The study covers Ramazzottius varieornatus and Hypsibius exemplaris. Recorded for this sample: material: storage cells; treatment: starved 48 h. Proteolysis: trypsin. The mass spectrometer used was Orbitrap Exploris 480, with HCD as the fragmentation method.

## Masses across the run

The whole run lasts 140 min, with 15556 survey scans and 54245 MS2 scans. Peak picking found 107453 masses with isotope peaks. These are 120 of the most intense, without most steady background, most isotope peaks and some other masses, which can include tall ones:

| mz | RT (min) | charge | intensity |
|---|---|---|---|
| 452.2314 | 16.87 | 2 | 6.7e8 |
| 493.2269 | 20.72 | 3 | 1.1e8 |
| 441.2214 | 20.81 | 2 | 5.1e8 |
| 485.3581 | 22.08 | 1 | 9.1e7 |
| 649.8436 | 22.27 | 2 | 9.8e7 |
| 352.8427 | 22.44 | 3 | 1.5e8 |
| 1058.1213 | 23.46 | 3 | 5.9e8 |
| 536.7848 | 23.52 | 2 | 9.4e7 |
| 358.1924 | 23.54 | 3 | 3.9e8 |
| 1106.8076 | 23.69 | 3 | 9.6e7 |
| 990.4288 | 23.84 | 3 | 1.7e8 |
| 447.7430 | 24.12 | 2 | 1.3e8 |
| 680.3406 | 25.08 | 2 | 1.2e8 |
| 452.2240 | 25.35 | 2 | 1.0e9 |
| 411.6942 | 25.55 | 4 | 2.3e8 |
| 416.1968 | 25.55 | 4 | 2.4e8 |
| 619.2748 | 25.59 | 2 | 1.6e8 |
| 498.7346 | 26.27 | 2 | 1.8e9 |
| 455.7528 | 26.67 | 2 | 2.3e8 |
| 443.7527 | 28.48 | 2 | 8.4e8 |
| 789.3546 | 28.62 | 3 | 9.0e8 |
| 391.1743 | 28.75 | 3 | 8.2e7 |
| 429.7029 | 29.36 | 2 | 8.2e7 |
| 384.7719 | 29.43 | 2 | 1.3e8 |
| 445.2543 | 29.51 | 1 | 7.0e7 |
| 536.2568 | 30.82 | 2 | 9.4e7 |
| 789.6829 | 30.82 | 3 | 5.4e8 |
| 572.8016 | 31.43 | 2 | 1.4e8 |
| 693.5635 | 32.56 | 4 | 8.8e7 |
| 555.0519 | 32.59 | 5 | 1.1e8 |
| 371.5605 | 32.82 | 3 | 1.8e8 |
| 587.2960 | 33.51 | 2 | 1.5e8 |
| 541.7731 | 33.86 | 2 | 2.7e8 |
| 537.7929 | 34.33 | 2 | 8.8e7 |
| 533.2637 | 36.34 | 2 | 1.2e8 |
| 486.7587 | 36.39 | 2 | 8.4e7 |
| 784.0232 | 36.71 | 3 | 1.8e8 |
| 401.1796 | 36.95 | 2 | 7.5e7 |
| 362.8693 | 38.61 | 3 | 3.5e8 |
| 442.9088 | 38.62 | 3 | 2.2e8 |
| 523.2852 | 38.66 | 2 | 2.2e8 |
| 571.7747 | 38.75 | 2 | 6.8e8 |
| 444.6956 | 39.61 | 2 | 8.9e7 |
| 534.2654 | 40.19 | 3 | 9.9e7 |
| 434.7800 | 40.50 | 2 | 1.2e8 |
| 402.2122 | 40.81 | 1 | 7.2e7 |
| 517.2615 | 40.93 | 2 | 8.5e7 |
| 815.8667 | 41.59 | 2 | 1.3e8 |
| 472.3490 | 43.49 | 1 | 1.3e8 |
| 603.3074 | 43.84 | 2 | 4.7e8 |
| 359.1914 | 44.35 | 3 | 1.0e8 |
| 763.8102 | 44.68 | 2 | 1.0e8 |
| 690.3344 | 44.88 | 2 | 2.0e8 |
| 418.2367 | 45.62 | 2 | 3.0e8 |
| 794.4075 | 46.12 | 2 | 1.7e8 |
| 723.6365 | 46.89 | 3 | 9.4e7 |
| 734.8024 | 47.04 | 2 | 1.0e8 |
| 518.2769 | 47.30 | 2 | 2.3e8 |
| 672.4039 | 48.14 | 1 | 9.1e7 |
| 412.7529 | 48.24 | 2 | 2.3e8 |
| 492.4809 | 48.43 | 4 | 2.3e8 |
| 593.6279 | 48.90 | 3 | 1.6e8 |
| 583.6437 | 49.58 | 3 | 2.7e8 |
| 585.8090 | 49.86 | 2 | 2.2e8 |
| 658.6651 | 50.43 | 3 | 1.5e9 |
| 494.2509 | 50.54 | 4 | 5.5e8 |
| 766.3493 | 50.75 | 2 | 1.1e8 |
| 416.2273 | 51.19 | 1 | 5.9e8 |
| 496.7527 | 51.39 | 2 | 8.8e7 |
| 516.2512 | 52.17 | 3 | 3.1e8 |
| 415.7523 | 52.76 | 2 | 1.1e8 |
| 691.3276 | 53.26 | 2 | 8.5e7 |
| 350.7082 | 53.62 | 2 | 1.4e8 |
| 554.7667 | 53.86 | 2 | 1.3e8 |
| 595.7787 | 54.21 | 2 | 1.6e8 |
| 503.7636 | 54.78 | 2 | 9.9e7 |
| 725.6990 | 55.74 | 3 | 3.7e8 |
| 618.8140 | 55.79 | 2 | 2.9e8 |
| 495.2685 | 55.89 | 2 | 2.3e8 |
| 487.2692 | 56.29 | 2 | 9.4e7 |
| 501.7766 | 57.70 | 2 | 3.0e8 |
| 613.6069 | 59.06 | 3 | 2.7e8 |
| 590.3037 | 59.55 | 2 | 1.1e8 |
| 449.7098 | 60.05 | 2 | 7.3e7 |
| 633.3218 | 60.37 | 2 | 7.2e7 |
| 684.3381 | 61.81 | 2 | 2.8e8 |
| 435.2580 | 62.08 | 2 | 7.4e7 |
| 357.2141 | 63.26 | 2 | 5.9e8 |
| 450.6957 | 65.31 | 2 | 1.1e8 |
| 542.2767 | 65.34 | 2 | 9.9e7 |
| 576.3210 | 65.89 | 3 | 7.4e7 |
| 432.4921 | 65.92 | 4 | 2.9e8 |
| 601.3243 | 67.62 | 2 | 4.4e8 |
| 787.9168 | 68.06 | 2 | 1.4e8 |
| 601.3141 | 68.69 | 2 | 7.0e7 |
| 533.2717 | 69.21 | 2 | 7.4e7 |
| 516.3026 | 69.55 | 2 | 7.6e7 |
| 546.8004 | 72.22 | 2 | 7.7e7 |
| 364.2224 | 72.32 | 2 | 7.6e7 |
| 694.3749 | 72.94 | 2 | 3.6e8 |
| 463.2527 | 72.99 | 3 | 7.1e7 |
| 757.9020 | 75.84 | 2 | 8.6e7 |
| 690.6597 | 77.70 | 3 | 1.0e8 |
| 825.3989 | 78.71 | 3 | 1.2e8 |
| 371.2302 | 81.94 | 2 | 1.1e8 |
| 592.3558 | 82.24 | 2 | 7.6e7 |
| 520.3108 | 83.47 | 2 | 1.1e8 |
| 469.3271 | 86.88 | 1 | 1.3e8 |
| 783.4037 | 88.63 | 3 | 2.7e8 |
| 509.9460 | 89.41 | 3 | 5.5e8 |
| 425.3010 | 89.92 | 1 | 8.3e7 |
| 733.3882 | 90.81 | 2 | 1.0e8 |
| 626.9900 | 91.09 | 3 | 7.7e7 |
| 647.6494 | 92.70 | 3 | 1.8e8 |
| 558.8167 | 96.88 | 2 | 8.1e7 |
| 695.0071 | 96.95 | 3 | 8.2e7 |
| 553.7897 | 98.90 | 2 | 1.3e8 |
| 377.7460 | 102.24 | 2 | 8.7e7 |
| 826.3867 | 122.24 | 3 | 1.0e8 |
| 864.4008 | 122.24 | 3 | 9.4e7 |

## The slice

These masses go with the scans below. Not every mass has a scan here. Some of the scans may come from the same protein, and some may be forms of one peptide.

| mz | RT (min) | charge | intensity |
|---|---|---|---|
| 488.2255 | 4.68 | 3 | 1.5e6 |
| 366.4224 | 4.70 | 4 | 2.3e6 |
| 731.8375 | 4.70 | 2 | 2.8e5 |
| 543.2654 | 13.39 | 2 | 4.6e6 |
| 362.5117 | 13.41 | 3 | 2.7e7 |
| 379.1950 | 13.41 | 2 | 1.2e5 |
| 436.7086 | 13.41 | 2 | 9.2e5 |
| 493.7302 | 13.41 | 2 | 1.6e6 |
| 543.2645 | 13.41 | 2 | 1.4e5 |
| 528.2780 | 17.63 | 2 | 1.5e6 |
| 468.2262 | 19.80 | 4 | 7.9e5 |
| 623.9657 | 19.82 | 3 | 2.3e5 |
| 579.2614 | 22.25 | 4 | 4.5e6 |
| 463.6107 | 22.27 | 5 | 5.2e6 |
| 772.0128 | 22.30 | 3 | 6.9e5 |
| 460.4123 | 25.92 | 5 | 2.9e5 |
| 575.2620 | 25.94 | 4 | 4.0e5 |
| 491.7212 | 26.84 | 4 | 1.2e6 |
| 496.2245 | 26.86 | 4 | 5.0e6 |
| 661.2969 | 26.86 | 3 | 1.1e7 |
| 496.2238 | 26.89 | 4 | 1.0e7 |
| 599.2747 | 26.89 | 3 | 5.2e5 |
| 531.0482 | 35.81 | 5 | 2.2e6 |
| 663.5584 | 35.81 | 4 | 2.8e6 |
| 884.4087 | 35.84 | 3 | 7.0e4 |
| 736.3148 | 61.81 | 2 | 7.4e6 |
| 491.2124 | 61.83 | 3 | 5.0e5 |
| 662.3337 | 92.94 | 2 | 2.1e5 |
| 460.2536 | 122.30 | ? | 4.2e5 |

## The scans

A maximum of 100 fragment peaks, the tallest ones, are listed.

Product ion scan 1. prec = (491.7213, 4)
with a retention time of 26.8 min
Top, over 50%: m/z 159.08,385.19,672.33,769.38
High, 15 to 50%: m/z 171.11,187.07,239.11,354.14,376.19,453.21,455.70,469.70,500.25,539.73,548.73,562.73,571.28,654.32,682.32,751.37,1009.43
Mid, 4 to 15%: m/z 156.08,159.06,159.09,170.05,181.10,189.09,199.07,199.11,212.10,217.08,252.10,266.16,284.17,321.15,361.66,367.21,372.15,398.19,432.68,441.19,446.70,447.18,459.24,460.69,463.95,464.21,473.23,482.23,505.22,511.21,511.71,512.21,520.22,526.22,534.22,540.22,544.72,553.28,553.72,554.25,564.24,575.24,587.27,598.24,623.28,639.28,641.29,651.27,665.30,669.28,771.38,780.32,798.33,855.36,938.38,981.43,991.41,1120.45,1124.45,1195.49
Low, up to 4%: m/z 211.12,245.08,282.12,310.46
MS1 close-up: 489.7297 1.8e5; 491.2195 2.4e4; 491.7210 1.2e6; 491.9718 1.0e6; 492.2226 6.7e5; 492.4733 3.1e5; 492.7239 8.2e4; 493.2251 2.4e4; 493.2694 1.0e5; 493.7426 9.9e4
Putative peptide: GEDTHVT(-h2o)DETGAPTADTHK (30%); or GEDTHVTDET(-h2o)GAPTADTHK (20%); or GEDT(-h2o)HVTDETGAPTADTHK (15%); or GEDTHVTDE(-h2o)TGAPTADTHK (10%)
Protein: Uncharacterized protein (RvY_16112, A0A1D1VYP7), if the peptide is right
Assigned peaks for the first candidate: 159.08 a2; 171.11 int. PT-CO; 181.10 int. PT-H2O; 187.07 b2; 189.09 int. DT-CO; 199.07 int. T(-h2o)D; 199.11 int. PT; 211.12 int. TH-CO; 217.08 int. DT; 239.11 int. TH; 245.08 int. ED; 266.16 y2-H2O; 284.17 y2; 354.14 int. DTH; 361.66 b7 2+; 367.21 y3-H2O; 376.19 y7-H2O 2+; 385.19 y7 2+; 453.21 int. DTHV; 500.25 y4; 534.22 b10 2+; 553.28 y5-H2O; 553.72 b11-H2O 2+; 554.25 y5-NH3; 562.73 b11 2+; 571.28 y5; 598.24 b12 2+; 623.28 int. PTADTH; 639.28 b6; 654.32 y6-H2O; 672.33 y6; 751.37 y7-H2O; 769.38 y7; 1124.45 b11; 1195.49 b12

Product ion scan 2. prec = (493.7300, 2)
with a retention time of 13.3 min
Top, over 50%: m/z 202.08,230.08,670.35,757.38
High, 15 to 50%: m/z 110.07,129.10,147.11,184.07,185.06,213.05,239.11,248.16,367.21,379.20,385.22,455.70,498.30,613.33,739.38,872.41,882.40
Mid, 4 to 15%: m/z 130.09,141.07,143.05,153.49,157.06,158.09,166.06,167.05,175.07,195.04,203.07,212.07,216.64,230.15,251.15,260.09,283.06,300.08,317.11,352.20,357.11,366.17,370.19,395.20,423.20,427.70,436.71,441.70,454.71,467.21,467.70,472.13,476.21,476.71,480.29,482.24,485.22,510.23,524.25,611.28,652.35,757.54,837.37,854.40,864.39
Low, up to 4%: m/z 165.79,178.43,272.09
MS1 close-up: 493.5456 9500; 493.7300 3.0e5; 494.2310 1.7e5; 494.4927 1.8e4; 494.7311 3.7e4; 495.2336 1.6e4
Putative peptide: NDSGDIHTK (99%)
Protein: Uncharacterized protein (RvY_16112, A0A1D1VYP7)
Assigned peaks: 110.07 imm H; 129.10 y1-H2O; 130.09 y1-NH3; 147.11 y1; 175.07 int. DS-CO; 185.06 int. DS-H2O; 202.08 a2; 203.07 int. DS; 212.07 b2-H2O; 213.05 b2-NH3; 230.08 b2; 230.15 y2-H2O; 239.11 int. HT; 248.16 y2; 251.15 int. IH; 260.09 int. DSG; 300.08 b3-NH3; 317.11 b3; 352.20 int. IHT; 357.11 b4-NH3; 367.21 y3-H2O; 370.19 y7-H2O 2+; 379.20 y7 2+; 385.22 y3; 423.20 int. GDIH; 427.70 y8-H2O 2+; 436.71 y8 2+; 472.13 b5-NH3; 480.29 y4-H2O; 485.22 prec-NH3 2+; 498.30 y4; 613.33 y5; 652.35 y6-H2O; 670.35 y6; 739.38 y7-H2O; 757.38 y7; 854.40 y8-H2O; 872.41 y8

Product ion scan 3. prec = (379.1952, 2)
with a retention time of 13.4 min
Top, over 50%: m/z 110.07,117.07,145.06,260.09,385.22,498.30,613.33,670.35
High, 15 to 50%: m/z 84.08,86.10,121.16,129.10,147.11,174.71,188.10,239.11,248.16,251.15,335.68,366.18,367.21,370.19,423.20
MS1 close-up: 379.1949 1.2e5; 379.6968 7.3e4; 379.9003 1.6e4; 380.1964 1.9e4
Relative to scan 2, the neutral mass is about 229.07 Da lighter. The two peak together, so the shorter may have broken off the longer in the ion source. Recurring here: that scan's y1, y2, y3, y4, y5 and y6.
Putative peptide: SGDIHTK (99%)
Protein: Uncharacterized protein (RvY_16112, A0A1D1VYP7)
Assigned peaks: 84.08 imm K-NH3; 86.10 imm L/I; 110.07 imm H; 117.07 a2; 129.10 y1-H2O; 145.06 b2; 147.11 y1; 239.11 int. HT; 248.16 y2; 251.15 int. IH; 260.09 b3; 335.68 y6 2+; 366.18 int. DIH; 367.21 y3-H2O; 370.19 prec-H2O 2+; 385.22 y3; 423.20 int. GDIH; 498.30 y4; 613.33 y5; 670.35 y6

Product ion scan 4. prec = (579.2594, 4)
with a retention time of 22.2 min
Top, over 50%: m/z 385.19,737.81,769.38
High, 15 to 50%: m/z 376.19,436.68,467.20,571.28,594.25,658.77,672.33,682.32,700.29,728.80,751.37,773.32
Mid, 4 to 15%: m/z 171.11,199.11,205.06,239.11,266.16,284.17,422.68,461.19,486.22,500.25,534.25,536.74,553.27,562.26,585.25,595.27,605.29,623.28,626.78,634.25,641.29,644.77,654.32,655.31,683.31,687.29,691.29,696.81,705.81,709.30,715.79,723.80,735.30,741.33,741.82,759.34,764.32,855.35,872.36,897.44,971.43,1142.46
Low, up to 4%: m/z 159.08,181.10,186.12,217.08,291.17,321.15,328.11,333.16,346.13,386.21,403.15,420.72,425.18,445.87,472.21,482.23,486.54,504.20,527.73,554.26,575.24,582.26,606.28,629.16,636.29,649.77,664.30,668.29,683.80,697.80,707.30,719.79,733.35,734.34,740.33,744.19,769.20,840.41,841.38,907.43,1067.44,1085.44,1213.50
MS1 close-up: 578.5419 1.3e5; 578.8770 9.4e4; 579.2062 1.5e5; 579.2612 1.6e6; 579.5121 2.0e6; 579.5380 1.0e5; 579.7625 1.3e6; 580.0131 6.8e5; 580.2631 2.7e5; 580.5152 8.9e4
Putative peptide: M(ox)GKGEDTHVTDETGAPTADTHK (99%)
Protein: Uncharacterized protein (RvY_16112, A0A1D1VYP7)
Assigned peaks: 159.08 int. TG; 171.11 int. PT-CO; 181.10 int. PT-H2O; 186.12 int. GK; 199.11 int. PT; 205.06 b2; 217.08 int. DT; 239.11 int. TH; 266.16 y2-H2O; 284.17 y2; 328.11 int. EDT-H2O; 333.16 b3; 346.13 int. EDT; 376.19 y7-H2O 2+; 385.19 y7 2+; 403.15 int. GEDT; 420.72 y8 2+; 425.18 int. ADTH; 436.68 b8 2+; 482.23 y4-H2O; 486.22 b9 2+; 500.25 y4; 527.73 b10-H2O 2+; 536.74 b10 2+; 553.27 y5-H2O; 571.28 y5; 585.25 b11-H2O 2+; 594.25 b11 2+; 623.28 int. PTADTH; 634.25 b6; 649.77 b12-H2O 2+; 654.32 y6-H2O; 655.31 y6-NH3; 658.77 b12 2+; 672.33 y6; 700.29 b13-H2O 2+; 709.30 b13 2+; 728.80 b14-H2O 2+; 735.30 b7; 737.81 b14 2+; 751.37 y7-H2O; 764.32 b15-H2O 2+; 769.38 y7; 773.32 b15 2+; 840.41 y8; 872.36 b8; 897.44 y9; 907.43 b9-CH4SO; 971.43 b9

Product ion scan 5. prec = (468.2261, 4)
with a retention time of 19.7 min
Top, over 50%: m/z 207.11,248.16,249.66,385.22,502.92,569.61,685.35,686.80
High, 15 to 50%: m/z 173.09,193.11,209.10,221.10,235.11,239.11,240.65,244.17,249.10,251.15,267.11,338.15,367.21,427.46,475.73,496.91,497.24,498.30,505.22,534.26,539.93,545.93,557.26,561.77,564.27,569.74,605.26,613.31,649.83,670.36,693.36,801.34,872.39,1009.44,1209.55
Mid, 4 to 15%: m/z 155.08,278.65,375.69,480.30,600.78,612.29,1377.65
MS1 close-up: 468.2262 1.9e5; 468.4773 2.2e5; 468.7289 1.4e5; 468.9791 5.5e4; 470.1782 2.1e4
Compared with scan 2, this peptide measures about 883.43 Da heavier. Shared peaks include scan 2's y2, y3, y4 and y6.
Putative peptide: YAEHAGRVNDSGDIHTK (99%)
Protein: Uncharacterized protein (RvY_16112, A0A1D1VYP7)
Assigned peaks: 193.11 y3 2+; 207.11 a2; 209.10 int. HA; 221.10 int. HT-H2O; 235.11 b2; 239.11 int. HT; 240.65 y4-H2O 2+; 248.16 y2; 249.10 int. EH-H2O; 249.66 y4 2+; 251.15 int. IH; 267.11 int. EH; 338.15 int. AEH; 367.21 y3-H2O; 385.22 y3; 427.46 y16 4+; 480.30 y4-H2O; 498.30 y4; 502.92 y14 3+; 534.26 y10-H2O 2+; 557.26 b10 2+; 569.61 y16 3+; 600.78 b11 2+; 649.83 y12 2+; 670.36 y6; 685.35 y13 2+; 686.80 b13 2+

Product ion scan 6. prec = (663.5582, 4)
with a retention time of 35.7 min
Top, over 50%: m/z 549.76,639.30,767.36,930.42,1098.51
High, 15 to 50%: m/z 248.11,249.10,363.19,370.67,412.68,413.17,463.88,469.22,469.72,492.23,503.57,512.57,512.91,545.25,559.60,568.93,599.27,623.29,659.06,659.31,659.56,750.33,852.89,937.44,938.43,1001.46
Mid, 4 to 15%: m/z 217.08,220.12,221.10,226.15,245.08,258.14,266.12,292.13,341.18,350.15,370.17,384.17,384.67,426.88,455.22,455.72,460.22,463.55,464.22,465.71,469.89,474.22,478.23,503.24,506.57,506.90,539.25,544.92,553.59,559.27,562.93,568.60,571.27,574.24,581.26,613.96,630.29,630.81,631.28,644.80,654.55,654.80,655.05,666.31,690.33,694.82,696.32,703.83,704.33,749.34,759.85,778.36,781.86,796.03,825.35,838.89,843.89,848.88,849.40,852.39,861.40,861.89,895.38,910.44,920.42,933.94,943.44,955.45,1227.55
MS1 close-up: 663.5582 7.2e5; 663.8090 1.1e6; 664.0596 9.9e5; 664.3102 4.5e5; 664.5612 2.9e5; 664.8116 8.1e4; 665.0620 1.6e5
Putative peptide: QHTSHGHGLPKDEEPAYQFESEK (99%)
Protein: Uncharacterized protein (RvY_16112, A0A1D1VYP7)
Assigned peaks: 217.08 int. ES; 226.15 int. PK; 245.08 int. DE; 248.11 b2-H2O; 249.10 b2-NH3; 258.14 y2-H2O; 266.12 b2; 292.13 int. YQ; 341.18 int. PKD; 350.15 b3-NH3; 363.19 y3; 384.17 b7-H2O 2+; 412.68 b8-H2O 2+; 413.17 b8-NH3 2+; 460.22 int. PAYQ; 465.71 y7 2+; 469.22 b9-H2O 2+; 469.72 b9-NH3 2+; 474.22 y4-H2O; 478.23 b9 2+; 492.23 y4; 549.76 y9 2+; 574.24 b5-NH3; 599.27 int. PKDEE; 639.30 y5; 659.06 prec-H2O 4+; 659.31 prec-NH3 4+; 659.56 prec-NH3 4+ isotope; 696.32 int. PKDEEP; 703.83 b13-H2O 2+; 704.33 b13-H2O 2+ isotope; 749.34 y6-H2O; 750.33 y6-NH3; 767.36 y6; 796.03 y21 3+; 825.35 b8-NH3; 848.88 y14 2+; 852.39 b16-H2O 2+; 852.89 b16-NH3 2+; 861.40 b16 2+; 930.42 y7; 933.94 y16 2+; 937.44 b9-H2O; 938.43 b9-NH3; 955.45 b9; 1001.46 y8; 1098.51 y9; 1227.55 y10

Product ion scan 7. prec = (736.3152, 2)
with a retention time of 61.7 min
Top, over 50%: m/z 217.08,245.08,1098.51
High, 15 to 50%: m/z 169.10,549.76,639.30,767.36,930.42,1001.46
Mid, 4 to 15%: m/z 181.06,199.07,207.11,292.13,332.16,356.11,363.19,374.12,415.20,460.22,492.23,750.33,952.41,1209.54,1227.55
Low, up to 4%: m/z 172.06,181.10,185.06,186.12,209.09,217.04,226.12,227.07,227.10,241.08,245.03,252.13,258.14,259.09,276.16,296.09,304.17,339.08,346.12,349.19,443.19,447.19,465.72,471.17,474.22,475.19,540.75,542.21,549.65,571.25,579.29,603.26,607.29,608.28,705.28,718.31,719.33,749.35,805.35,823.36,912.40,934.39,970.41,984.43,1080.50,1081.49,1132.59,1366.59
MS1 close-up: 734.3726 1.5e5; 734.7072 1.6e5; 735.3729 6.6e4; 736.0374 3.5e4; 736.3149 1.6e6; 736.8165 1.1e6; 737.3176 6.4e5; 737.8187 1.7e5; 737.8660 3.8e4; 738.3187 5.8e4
Against scan 6, this peptide measures about 1179.59 Da lighter. Recurring here: that scan's y5, y6, y7, y7 2+, y8, y9, y9 2+ and y10.
Putative peptide: DEEPAYQFESEK (99%)
Protein: Uncharacterized protein (RvY_16112, A0A1D1VYP7)
Assigned peaks: 169.10 int. PA; 209.09 int. EP-H2O; 217.08 a2; 227.07 b2-H2O; 227.10 int. EP; 241.08 int. EE-H2O; 245.08 b2; 258.14 y2-H2O; 259.09 int. EE; 276.16 y2; 292.13 int. YQ; 332.16 int. PAY; 346.12 a3; 356.11 b3-H2O; 363.19 y3; 374.12 b3; 460.22 int. PAYQ; 465.72 y7 2+; 471.17 b4; 474.22 y4-H2O; 492.23 y4; 540.75 y9-H2O 2+; 542.21 b5; 549.76 y9 2+; 607.29 int. PAYQF; 639.30 y5; 705.28 b6; 749.35 y6-H2O; 750.33 y6-NH3; 767.36 y6; 912.40 y7-H2O; 930.42 y7; 984.43 y8-NH3; 1001.46 y8; 1080.50 y9-H2O; 1098.51 y9; 1209.54 y10-H2O; 1227.55 y10

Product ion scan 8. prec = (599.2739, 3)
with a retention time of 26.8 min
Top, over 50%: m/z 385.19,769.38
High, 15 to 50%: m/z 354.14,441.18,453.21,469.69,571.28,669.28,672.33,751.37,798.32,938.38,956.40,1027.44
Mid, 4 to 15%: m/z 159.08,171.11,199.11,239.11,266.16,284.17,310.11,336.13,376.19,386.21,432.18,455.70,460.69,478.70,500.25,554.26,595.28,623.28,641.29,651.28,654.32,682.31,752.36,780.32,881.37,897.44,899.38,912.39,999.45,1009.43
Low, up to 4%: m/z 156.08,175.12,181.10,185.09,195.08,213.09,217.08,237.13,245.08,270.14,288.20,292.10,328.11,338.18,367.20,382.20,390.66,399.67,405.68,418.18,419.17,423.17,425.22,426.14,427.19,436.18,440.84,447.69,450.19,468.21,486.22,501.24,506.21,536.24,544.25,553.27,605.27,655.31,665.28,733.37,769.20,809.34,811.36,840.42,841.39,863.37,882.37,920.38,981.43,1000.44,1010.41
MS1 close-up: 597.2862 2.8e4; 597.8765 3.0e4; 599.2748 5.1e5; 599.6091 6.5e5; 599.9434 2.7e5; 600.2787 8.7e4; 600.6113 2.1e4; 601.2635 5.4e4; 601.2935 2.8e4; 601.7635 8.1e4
Relative to scan 4, this peptide measures about 518.21 Da lighter. Shared peaks include that scan's y2, y4, y5, y6, y7, y7 2+, y8 and y9. Shifted by that mass, divided by the ion's charge: that scan's b9 to 453.21 (b4 here), b12 2+ to 399.67 (b7 2+ here), b13 2+ to 450.19 (b8 2+ here), b14 2+ to 478.70 (b9 2+ here).
Putative peptide: DTHVTDETGAPTADTHK (99%)
Protein: Uncharacterized protein (RvY_16112, A0A1D1VYP7)
Assigned peaks: 159.08 int. TG; 171.11 int. PT-CO; 181.10 int. PT-H2O; 199.11 int. PT; 217.08 b2; 237.13 int. HV; 239.11 int. TH; 245.08 int. DE; 266.16 y2-H2O; 284.17 y2; 336.13 b3-H2O; 338.18 int. THV; 354.14 b3; 367.20 y3-H2O; 376.19 y7-H2O 2+; 385.19 y7 2+; 390.66 b7-H2O 2+; 399.67 b7 2+; 441.18 b8-H2O 2+; 450.19 b8 2+; 453.21 b4; 469.69 b9-H2O 2+; 478.70 b9 2+; 486.22 int. PTADT; 500.25 y4; 536.24 b5-H2O; 553.27 y5-H2O; 554.26 b5; 571.28 y5; 623.28 int. PTADTH; 641.29 a6; 651.28 b6-H2O; 654.32 y6-H2O; 655.31 y6-NH3; 669.28 b6; 672.33 y6; 751.37 y7-H2O; 752.36 y7-NH3; 769.38 y7; 780.32 b7-H2O; 798.32 b7; 840.42 y8; 881.37 b8-H2O; 897.44 y9; 899.38 b8; 938.38 b9-H2O; 956.40 b9; 1009.43 b10-H2O; 1027.44 b10

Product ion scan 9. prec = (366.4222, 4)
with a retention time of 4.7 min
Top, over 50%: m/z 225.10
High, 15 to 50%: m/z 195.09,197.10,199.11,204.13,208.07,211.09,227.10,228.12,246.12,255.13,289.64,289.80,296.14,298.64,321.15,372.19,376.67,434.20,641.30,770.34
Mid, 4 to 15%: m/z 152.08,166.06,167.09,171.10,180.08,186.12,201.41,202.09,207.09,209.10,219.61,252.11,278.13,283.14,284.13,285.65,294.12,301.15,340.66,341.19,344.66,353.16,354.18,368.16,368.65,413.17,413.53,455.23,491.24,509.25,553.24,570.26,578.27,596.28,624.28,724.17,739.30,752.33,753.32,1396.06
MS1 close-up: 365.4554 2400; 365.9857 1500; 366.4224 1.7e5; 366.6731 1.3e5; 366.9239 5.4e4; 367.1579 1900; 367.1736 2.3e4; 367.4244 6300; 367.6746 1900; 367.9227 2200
Putative peptide: SHAGKDPEADNHGK (99%)
Protein: Uncharacterized protein (RvY_16112, A0A1D1VYP7)
Assigned peaks: 167.09 int. HG-CO; 171.10 y3 2+; 186.12 y2-H2O; 195.09 int. HG; 197.10 a2; 199.11 int. PE-CO; 204.13 y2; 207.09 b2-H2O; 209.10 int. HA; 219.61 y4-NH3 2+; 225.10 b2; 227.10 int. PE; 228.12 y4 2+; 252.11 int. NH; 278.13 b3-H2O; 289.64 b6-H2O 2+; 289.80 y8 3+; 296.14 b3; 298.64 b6 2+; 301.15 int. GKD; 321.15 y6 2+; 341.19 y3; 344.66 y13 4+; 353.16 b4; 372.19 int. AGKD; 376.67 y7-H2O 2+; 413.17 int. DPEA; 413.53 y12 3+; 434.20 y8 2+; 455.23 y4; 553.24 y5-NH3; 570.26 y5; 578.27 b6-H2O; 596.28 b6; 624.28 y6-NH3; 641.30 y6; 752.33 y7-H2O; 753.32 y7-NH3; 770.34 y7

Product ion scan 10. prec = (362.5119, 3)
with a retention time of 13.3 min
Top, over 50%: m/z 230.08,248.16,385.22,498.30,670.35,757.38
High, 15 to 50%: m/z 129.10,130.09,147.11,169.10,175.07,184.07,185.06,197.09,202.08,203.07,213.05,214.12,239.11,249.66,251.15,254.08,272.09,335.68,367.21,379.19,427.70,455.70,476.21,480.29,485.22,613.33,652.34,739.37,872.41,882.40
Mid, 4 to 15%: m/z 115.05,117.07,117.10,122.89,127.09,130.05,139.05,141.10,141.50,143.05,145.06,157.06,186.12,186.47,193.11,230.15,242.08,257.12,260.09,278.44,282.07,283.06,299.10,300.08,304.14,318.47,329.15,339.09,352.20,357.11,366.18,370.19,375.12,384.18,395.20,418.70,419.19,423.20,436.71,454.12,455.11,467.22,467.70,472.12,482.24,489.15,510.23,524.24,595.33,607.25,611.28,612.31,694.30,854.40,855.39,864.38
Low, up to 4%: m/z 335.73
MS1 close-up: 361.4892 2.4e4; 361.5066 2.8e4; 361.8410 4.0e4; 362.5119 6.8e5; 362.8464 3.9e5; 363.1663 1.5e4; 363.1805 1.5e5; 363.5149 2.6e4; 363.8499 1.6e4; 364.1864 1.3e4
Against scan 2, the neutral mass is about 99.07 Da heavier. The two peak together, so the shorter may have broken off the longer in the ion source. The peaks in common include that scan's y3, y4, y5, y6, y7, y7 2+, y8 and y8 2+. Moved by the same mass: that scan's b2 to 329.15 (b3 here).
Putative peptide: VNDSGDIHTK (99%)
Protein: Uncharacterized protein (RvY_16112, A0A1D1VYP7)
Assigned peaks: 117.07 int. SG-CO; 129.10 y1-H2O; 130.09 y1-NH3; 145.06 int. SG; 147.11 y1; 175.07 int. DS-CO; 185.06 int. DS-H2O; 186.12 a2; 193.11 y3 2+; 197.09 b2-NH3; 202.08 int. ND-CO; 203.07 int. DS; 214.12 b2; 230.08 int. ND; 230.15 y2-H2O; 239.11 int. HT; 242.08 int. DSG-H2O; 248.16 y2; 249.66 y4 2+; 251.15 int. IH; 260.09 int. DSG; 329.15 b3; 335.68 y6 2+; 352.20 int. IHT; 366.18 int. DIH; 367.21 y3-H2O; 370.19 y7-H2O 2+; 375.12 int. DSGD; 379.19 y7 2+; 385.22 y3; 423.20 int. GDIH; 427.70 y8-H2O 2+; 436.71 y8 2+; 480.29 y4-H2O; 485.22 y9-NH3 2+; 498.30 y4; 613.33 y5; 652.34 y6-H2O; 670.35 y6; 739.37 y7-H2O; 757.38 y7; 854.40 y8-H2O; 855.39 y8-NH3; 872.41 y8

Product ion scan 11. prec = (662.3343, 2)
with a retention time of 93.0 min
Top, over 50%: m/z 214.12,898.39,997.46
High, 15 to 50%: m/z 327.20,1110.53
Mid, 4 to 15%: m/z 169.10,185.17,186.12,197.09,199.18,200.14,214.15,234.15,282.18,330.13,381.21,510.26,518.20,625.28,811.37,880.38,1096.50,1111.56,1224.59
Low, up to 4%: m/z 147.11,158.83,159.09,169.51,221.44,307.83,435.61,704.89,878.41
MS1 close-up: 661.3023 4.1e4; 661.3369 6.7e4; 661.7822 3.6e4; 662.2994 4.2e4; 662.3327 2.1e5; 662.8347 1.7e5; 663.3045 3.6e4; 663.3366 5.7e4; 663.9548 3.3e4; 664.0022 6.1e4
Putative peptide: VNIVSWDEFSK (99%)
Protein: Signal recognition particle 9 kDa protein (RvY_13285-1, A0A1D1VVX1)
Assigned peaks: 147.11 y1; 159.09 imm W; 186.12 a2; 197.09 b2-NH3; 214.12 b2; 234.15 y2; 327.20 b3; 381.21 y3; 510.26 y4; 625.28 y5; 811.37 y6; 880.38 y7-H2O; 898.39 y7; 997.46 y8; 1110.53 y9; 1224.59 y10

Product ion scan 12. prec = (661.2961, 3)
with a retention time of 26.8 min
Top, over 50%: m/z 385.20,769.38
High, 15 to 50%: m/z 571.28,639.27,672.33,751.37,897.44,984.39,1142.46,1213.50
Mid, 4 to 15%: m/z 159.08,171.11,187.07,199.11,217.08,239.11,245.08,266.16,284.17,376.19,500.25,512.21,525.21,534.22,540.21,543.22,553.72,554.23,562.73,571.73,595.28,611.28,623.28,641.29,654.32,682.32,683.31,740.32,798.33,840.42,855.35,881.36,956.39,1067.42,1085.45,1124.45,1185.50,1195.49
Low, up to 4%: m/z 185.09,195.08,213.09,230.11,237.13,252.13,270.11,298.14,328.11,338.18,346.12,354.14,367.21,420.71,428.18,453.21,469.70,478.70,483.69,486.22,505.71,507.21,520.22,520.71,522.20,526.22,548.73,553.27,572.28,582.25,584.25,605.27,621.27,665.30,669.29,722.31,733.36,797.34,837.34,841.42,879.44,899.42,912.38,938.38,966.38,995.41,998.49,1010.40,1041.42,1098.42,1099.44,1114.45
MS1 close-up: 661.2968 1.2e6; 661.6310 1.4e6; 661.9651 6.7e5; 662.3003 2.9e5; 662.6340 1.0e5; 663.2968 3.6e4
Compared with scan 8, the neutral mass is about 186.07 Da heavier. The two peak together, so the shorter may have broken off the longer in the ion source. Shared peaks include scan 8's y2, y4, y5, y6, y7, y7 2+, y8 and y9. Moved by the same mass: that scan's b3 to 540.21 (b5 here), b4 to 639.27 (b6 here), b5 to 740.32 (b7 here), b6 to 855.35 (b8 here), b7 to 984.39 (b9 here).
Putative peptide: GEDTHVTDETGAPTADTHK (99%)
Protein: Uncharacterized protein (RvY_16112, A0A1D1VYP7)
Assigned peaks: 159.08 a2; 171.11 int. PT-CO; 187.07 b2; 199.11 int. PT; 217.08 int. DT; 230.11 int. TGA; 237.13 int. HV; 239.11 int. TH; 245.08 int. ED; 266.16 y2-H2O; 284.17 y2; 328.11 int. EDT-H2O; 338.18 int. THV; 346.12 int. EDT; 354.14 int. DTH; 367.21 y3-H2O; 376.19 y7-H2O 2+; 385.20 y7 2+; 420.71 y8 2+; 428.18 b8 2+; 453.21 int. DTHV; 483.69 b9-H2O 2+; 486.22 int. PTADT; 500.25 y4; 512.21 a5; 522.20 b5-H2O; 534.22 b10-H2O 2+; 540.21 b5; 543.22 b10 2+; 553.27 y5-H2O; 562.73 b11-H2O 2+; 571.28 y5; 571.73 b11 2+; 611.28 a6; 621.27 b6-H2O; 623.28 int. PTADTH; 639.27 b6; 654.32 y6-H2O; 672.33 y6; 722.31 b7-H2O; 740.32 b7; 751.37 y7-H2O; 769.38 y7; 837.34 b8-H2O; 840.42 y8; 855.35 b8; 879.44 y9-H2O; 897.44 y9; 956.39 a9; 966.38 b9-H2O; 984.39 b9; 998.49 y10; 1067.42 b10-H2O; 1124.45 b11-H2O; 1142.46 b11; 1185.50 a12; 1195.49 b12-H2O; 1213.50 b12

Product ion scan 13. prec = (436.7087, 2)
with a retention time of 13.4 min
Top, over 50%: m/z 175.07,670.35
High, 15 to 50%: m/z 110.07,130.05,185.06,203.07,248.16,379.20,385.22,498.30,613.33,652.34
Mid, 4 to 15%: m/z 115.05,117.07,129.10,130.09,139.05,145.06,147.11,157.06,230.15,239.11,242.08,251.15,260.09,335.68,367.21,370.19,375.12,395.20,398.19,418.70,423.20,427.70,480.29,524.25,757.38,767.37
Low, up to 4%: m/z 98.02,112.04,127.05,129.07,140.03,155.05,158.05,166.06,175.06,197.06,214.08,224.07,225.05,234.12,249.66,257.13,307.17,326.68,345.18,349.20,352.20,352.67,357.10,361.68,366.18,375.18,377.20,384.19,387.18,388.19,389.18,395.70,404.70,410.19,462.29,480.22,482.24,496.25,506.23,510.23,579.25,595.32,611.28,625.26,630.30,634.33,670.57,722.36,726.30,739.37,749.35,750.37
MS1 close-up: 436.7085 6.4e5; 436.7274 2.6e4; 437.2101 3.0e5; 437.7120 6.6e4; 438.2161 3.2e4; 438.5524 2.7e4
Against scan 2, the neutral mass is about 114.04 Da lighter. The two peak together, so the shorter may have broken off the longer in the ion source. Shared peaks include that scan's y1, y2, y3, y4, y5, y6, y7 and y7 2+. Shifted by that mass: scan 2's b3 to 203.07 (b2 here).
Putative peptide: DSGDIHTK (99%)
Protein: Uncharacterized protein (RvY_16112, A0A1D1VYP7)
Assigned peaks: 110.07 imm H; 117.07 int. SG-CO; 127.05 int. SG-H2O; 129.10 y1-H2O; 130.09 y1-NH3; 145.06 int. SG; 147.11 y1; 175.07 a2; 185.06 b2-H2O; 203.07 b2; 230.15 y2-H2O; 239.11 int. HT; 242.08 b3-H2O; 248.16 y2; 249.66 y4 2+; 251.15 int. IH; 260.09 b3; 307.17 y5 2+; 326.68 y6-H2O 2+; 335.68 y6 2+; 352.20 int. IHT; 357.10 b4-H2O; 366.18 int. DIH; 367.21 y3-H2O; 370.19 y7-H2O 2+; 375.12 b4; 379.20 y7 2+; 385.22 y3; 423.20 int. GDIH; 427.70 prec-H2O 2+; 480.29 y4-H2O; 498.30 y4; 595.32 y5-H2O; 613.33 y5; 625.26 b6; 652.34 y6-H2O; 670.35 y6; 726.30 b7; 739.37 y7-H2O; 757.38 y7

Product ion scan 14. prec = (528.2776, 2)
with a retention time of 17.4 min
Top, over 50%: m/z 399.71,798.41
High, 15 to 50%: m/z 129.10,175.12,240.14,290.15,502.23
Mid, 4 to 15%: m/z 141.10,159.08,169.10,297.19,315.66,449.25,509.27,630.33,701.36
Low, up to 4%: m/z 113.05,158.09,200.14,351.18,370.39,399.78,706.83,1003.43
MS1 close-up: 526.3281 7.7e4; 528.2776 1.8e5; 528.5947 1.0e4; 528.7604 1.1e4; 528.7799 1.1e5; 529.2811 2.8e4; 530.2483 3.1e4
Putative peptide: ASVPAKPDDR (99%)
Protein: Uncharacterized protein (RvY_16112, A0A1D1VYP7)
Assigned peaks: 141.10 int. PA-CO; 158.09 y1-NH3; 159.08 b2; 169.10 int. PA; 175.12 y1; 200.14 int. AK; 240.14 b3-H2O; 290.15 y2; 297.19 int. PAK; 315.66 y5 2+; 351.18 y6 2+; 399.71 y7 2+; 449.25 y8 2+; 502.23 y4; 509.27 int. PAKPD; 630.33 y5; 701.36 y6; 798.41 y7

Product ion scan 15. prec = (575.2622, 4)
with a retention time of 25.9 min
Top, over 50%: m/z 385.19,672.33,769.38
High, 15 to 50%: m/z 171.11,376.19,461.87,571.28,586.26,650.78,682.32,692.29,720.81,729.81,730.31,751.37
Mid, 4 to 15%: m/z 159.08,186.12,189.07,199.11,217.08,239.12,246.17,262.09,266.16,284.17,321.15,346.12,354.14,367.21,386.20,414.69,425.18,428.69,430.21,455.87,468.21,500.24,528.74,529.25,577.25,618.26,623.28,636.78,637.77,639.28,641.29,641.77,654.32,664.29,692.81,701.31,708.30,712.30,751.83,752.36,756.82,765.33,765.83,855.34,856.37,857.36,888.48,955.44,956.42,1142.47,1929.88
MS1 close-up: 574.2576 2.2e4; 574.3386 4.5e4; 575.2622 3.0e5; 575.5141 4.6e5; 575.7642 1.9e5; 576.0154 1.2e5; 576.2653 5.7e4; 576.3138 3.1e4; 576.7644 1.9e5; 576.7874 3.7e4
Against scan 4, the neutral mass is about 15.99 Da lighter. Recurring here: that scan's y2, y4, y5, y6, y7 and y7 2+. Moved by the same mass, divided by the ion's charge: scan 4's b6 to 618.26, b8 to 856.37, b8 2+ to 428.69, b9 to 955.44, b10 2+ to 528.74.
Putative peptide: MGKGEDTHVTDETGAPTADTHK (99%)
Protein: Uncharacterized protein (RvY_16112, A0A1D1VYP7)
Assigned peaks: 159.08 int. TG; 171.11 int. PT-CO; 186.12 int. GK; 189.07 b2; 199.11 int. PT; 217.08 int. DT; 239.12 int. TH; 266.16 y2-H2O; 284.17 y2; 354.14 int. DTH; 367.21 y3-H2O; 376.19 y7-H2O 2+; 385.19 y7 2+; 425.18 int. ADTH; 428.69 b8 2+; 500.24 y4; 528.74 b10 2+; 529.25 b10 2+ isotope; 571.28 y5; 577.25 b11-H2O 2+; 586.26 b11 2+; 618.26 b6; 623.28 int. PTADTH; 641.77 b12-H2O 2+; 650.78 b12 2+; 654.32 y6-H2O; 672.33 y6; 692.29 b13-H2O 2+; 701.31 b13 2+; 720.81 b14-H2O 2+; 729.81 b14 2+; 730.31 b14 2+ isotope; 751.37 y7-H2O; 752.36 y7-NH3; 756.82 b15-NH3 2+; 765.33 b15 2+; 765.83 b15 2+ isotope; 769.38 y7; 856.37 b8; 955.44 b9

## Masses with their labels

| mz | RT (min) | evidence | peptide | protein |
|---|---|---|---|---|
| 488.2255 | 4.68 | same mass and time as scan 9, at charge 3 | SHAGKDPEADNHGK | Uncharacterized protein (A0A1D1VYP7) |
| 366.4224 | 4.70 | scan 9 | SHAGKDPEADNHGK | Uncharacterized protein (A0A1D1VYP7) |
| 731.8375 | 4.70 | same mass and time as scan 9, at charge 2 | SHAGKDPEADNHGK | Uncharacterized protein (A0A1D1VYP7) |
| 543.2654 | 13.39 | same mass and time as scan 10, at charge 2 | VNDSGDIHTK | Uncharacterized protein (A0A1D1VYP7) |
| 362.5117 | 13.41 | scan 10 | VNDSGDIHTK | Uncharacterized protein (A0A1D1VYP7) |
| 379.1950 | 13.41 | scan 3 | SGDIHTK | Uncharacterized protein (A0A1D1VYP7) |
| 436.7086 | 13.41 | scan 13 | DSGDIHTK | Uncharacterized protein (A0A1D1VYP7) |
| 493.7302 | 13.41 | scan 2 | NDSGDIHTK | Uncharacterized protein (A0A1D1VYP7) |
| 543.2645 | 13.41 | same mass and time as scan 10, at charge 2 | VNDSGDIHTK | Uncharacterized protein (A0A1D1VYP7) |
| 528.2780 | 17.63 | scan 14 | ASVPAKPDDR | Uncharacterized protein (A0A1D1VYP7) |
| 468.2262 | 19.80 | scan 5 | YAEHAGRVNDSGDIHTK | Uncharacterized protein (A0A1D1VYP7) |
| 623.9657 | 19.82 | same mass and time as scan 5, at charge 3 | YAEHAGRVNDSGDIHTK | Uncharacterized protein (A0A1D1VYP7) |
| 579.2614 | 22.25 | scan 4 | M(ox)GKGEDTHVTDETGAPTADTHK | Uncharacterized protein (A0A1D1VYP7) |
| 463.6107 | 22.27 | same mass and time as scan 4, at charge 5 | M(ox)GKGEDTHVTDETGAPTADTHK | Uncharacterized protein (A0A1D1VYP7) |
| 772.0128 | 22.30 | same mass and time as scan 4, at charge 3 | M(ox)GKGEDTHVTDETGAPTADTHK | Uncharacterized protein (A0A1D1VYP7) |
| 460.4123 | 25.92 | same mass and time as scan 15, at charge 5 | MGKGEDTHVTDETGAPTADTHK | Uncharacterized protein (A0A1D1VYP7) |
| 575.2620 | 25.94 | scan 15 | MGKGEDTHVTDETGAPTADTHK | Uncharacterized protein (A0A1D1VYP7) |
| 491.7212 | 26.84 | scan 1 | GEDTHVT(-h2o)DETGAPTADTHK (only a guess) | Uncharacterized protein (A0A1D1VYP7), if the peptide is right |
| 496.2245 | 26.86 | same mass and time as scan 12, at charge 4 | GEDTHVTDETGAPTADTHK | Uncharacterized protein (A0A1D1VYP7) |
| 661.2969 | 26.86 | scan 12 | GEDTHVTDETGAPTADTHK | Uncharacterized protein (A0A1D1VYP7) |
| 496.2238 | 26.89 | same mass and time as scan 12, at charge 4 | GEDTHVTDETGAPTADTHK | Uncharacterized protein (A0A1D1VYP7) |
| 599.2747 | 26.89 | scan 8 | DTHVTDETGAPTADTHK | Uncharacterized protein (A0A1D1VYP7) |
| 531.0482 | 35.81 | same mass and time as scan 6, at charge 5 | QHTSHGHGLPKDEEPAYQFESEK | Uncharacterized protein (A0A1D1VYP7) |
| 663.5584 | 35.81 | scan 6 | QHTSHGHGLPKDEEPAYQFESEK | Uncharacterized protein (A0A1D1VYP7) |
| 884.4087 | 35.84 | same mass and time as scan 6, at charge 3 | QHTSHGHGLPKDEEPAYQFESEK | Uncharacterized protein (A0A1D1VYP7) |
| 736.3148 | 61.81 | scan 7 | DEEPAYQFESEK | Uncharacterized protein (A0A1D1VYP7) |
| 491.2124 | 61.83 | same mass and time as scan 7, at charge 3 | DEEPAYQFESEK | Uncharacterized protein (A0A1D1VYP7) |
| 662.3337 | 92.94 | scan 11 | VNIVSWDEFSK | Signal recognition particle 9 kDa protein (A0A1D1VVX1) |
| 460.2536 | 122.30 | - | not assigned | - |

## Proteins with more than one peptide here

- Scans 2, 3, 4, 5, 6, 7, 8, 9, 10, 12, 13, 14 and 15: 12 peptides of Uncharacterized protein (RvY_16112, A0A1D1VYP7). These scans cover residues 84-100, 105-114, 120-155 and 170-192 of its 200 residues. Scan 1 may belong here too.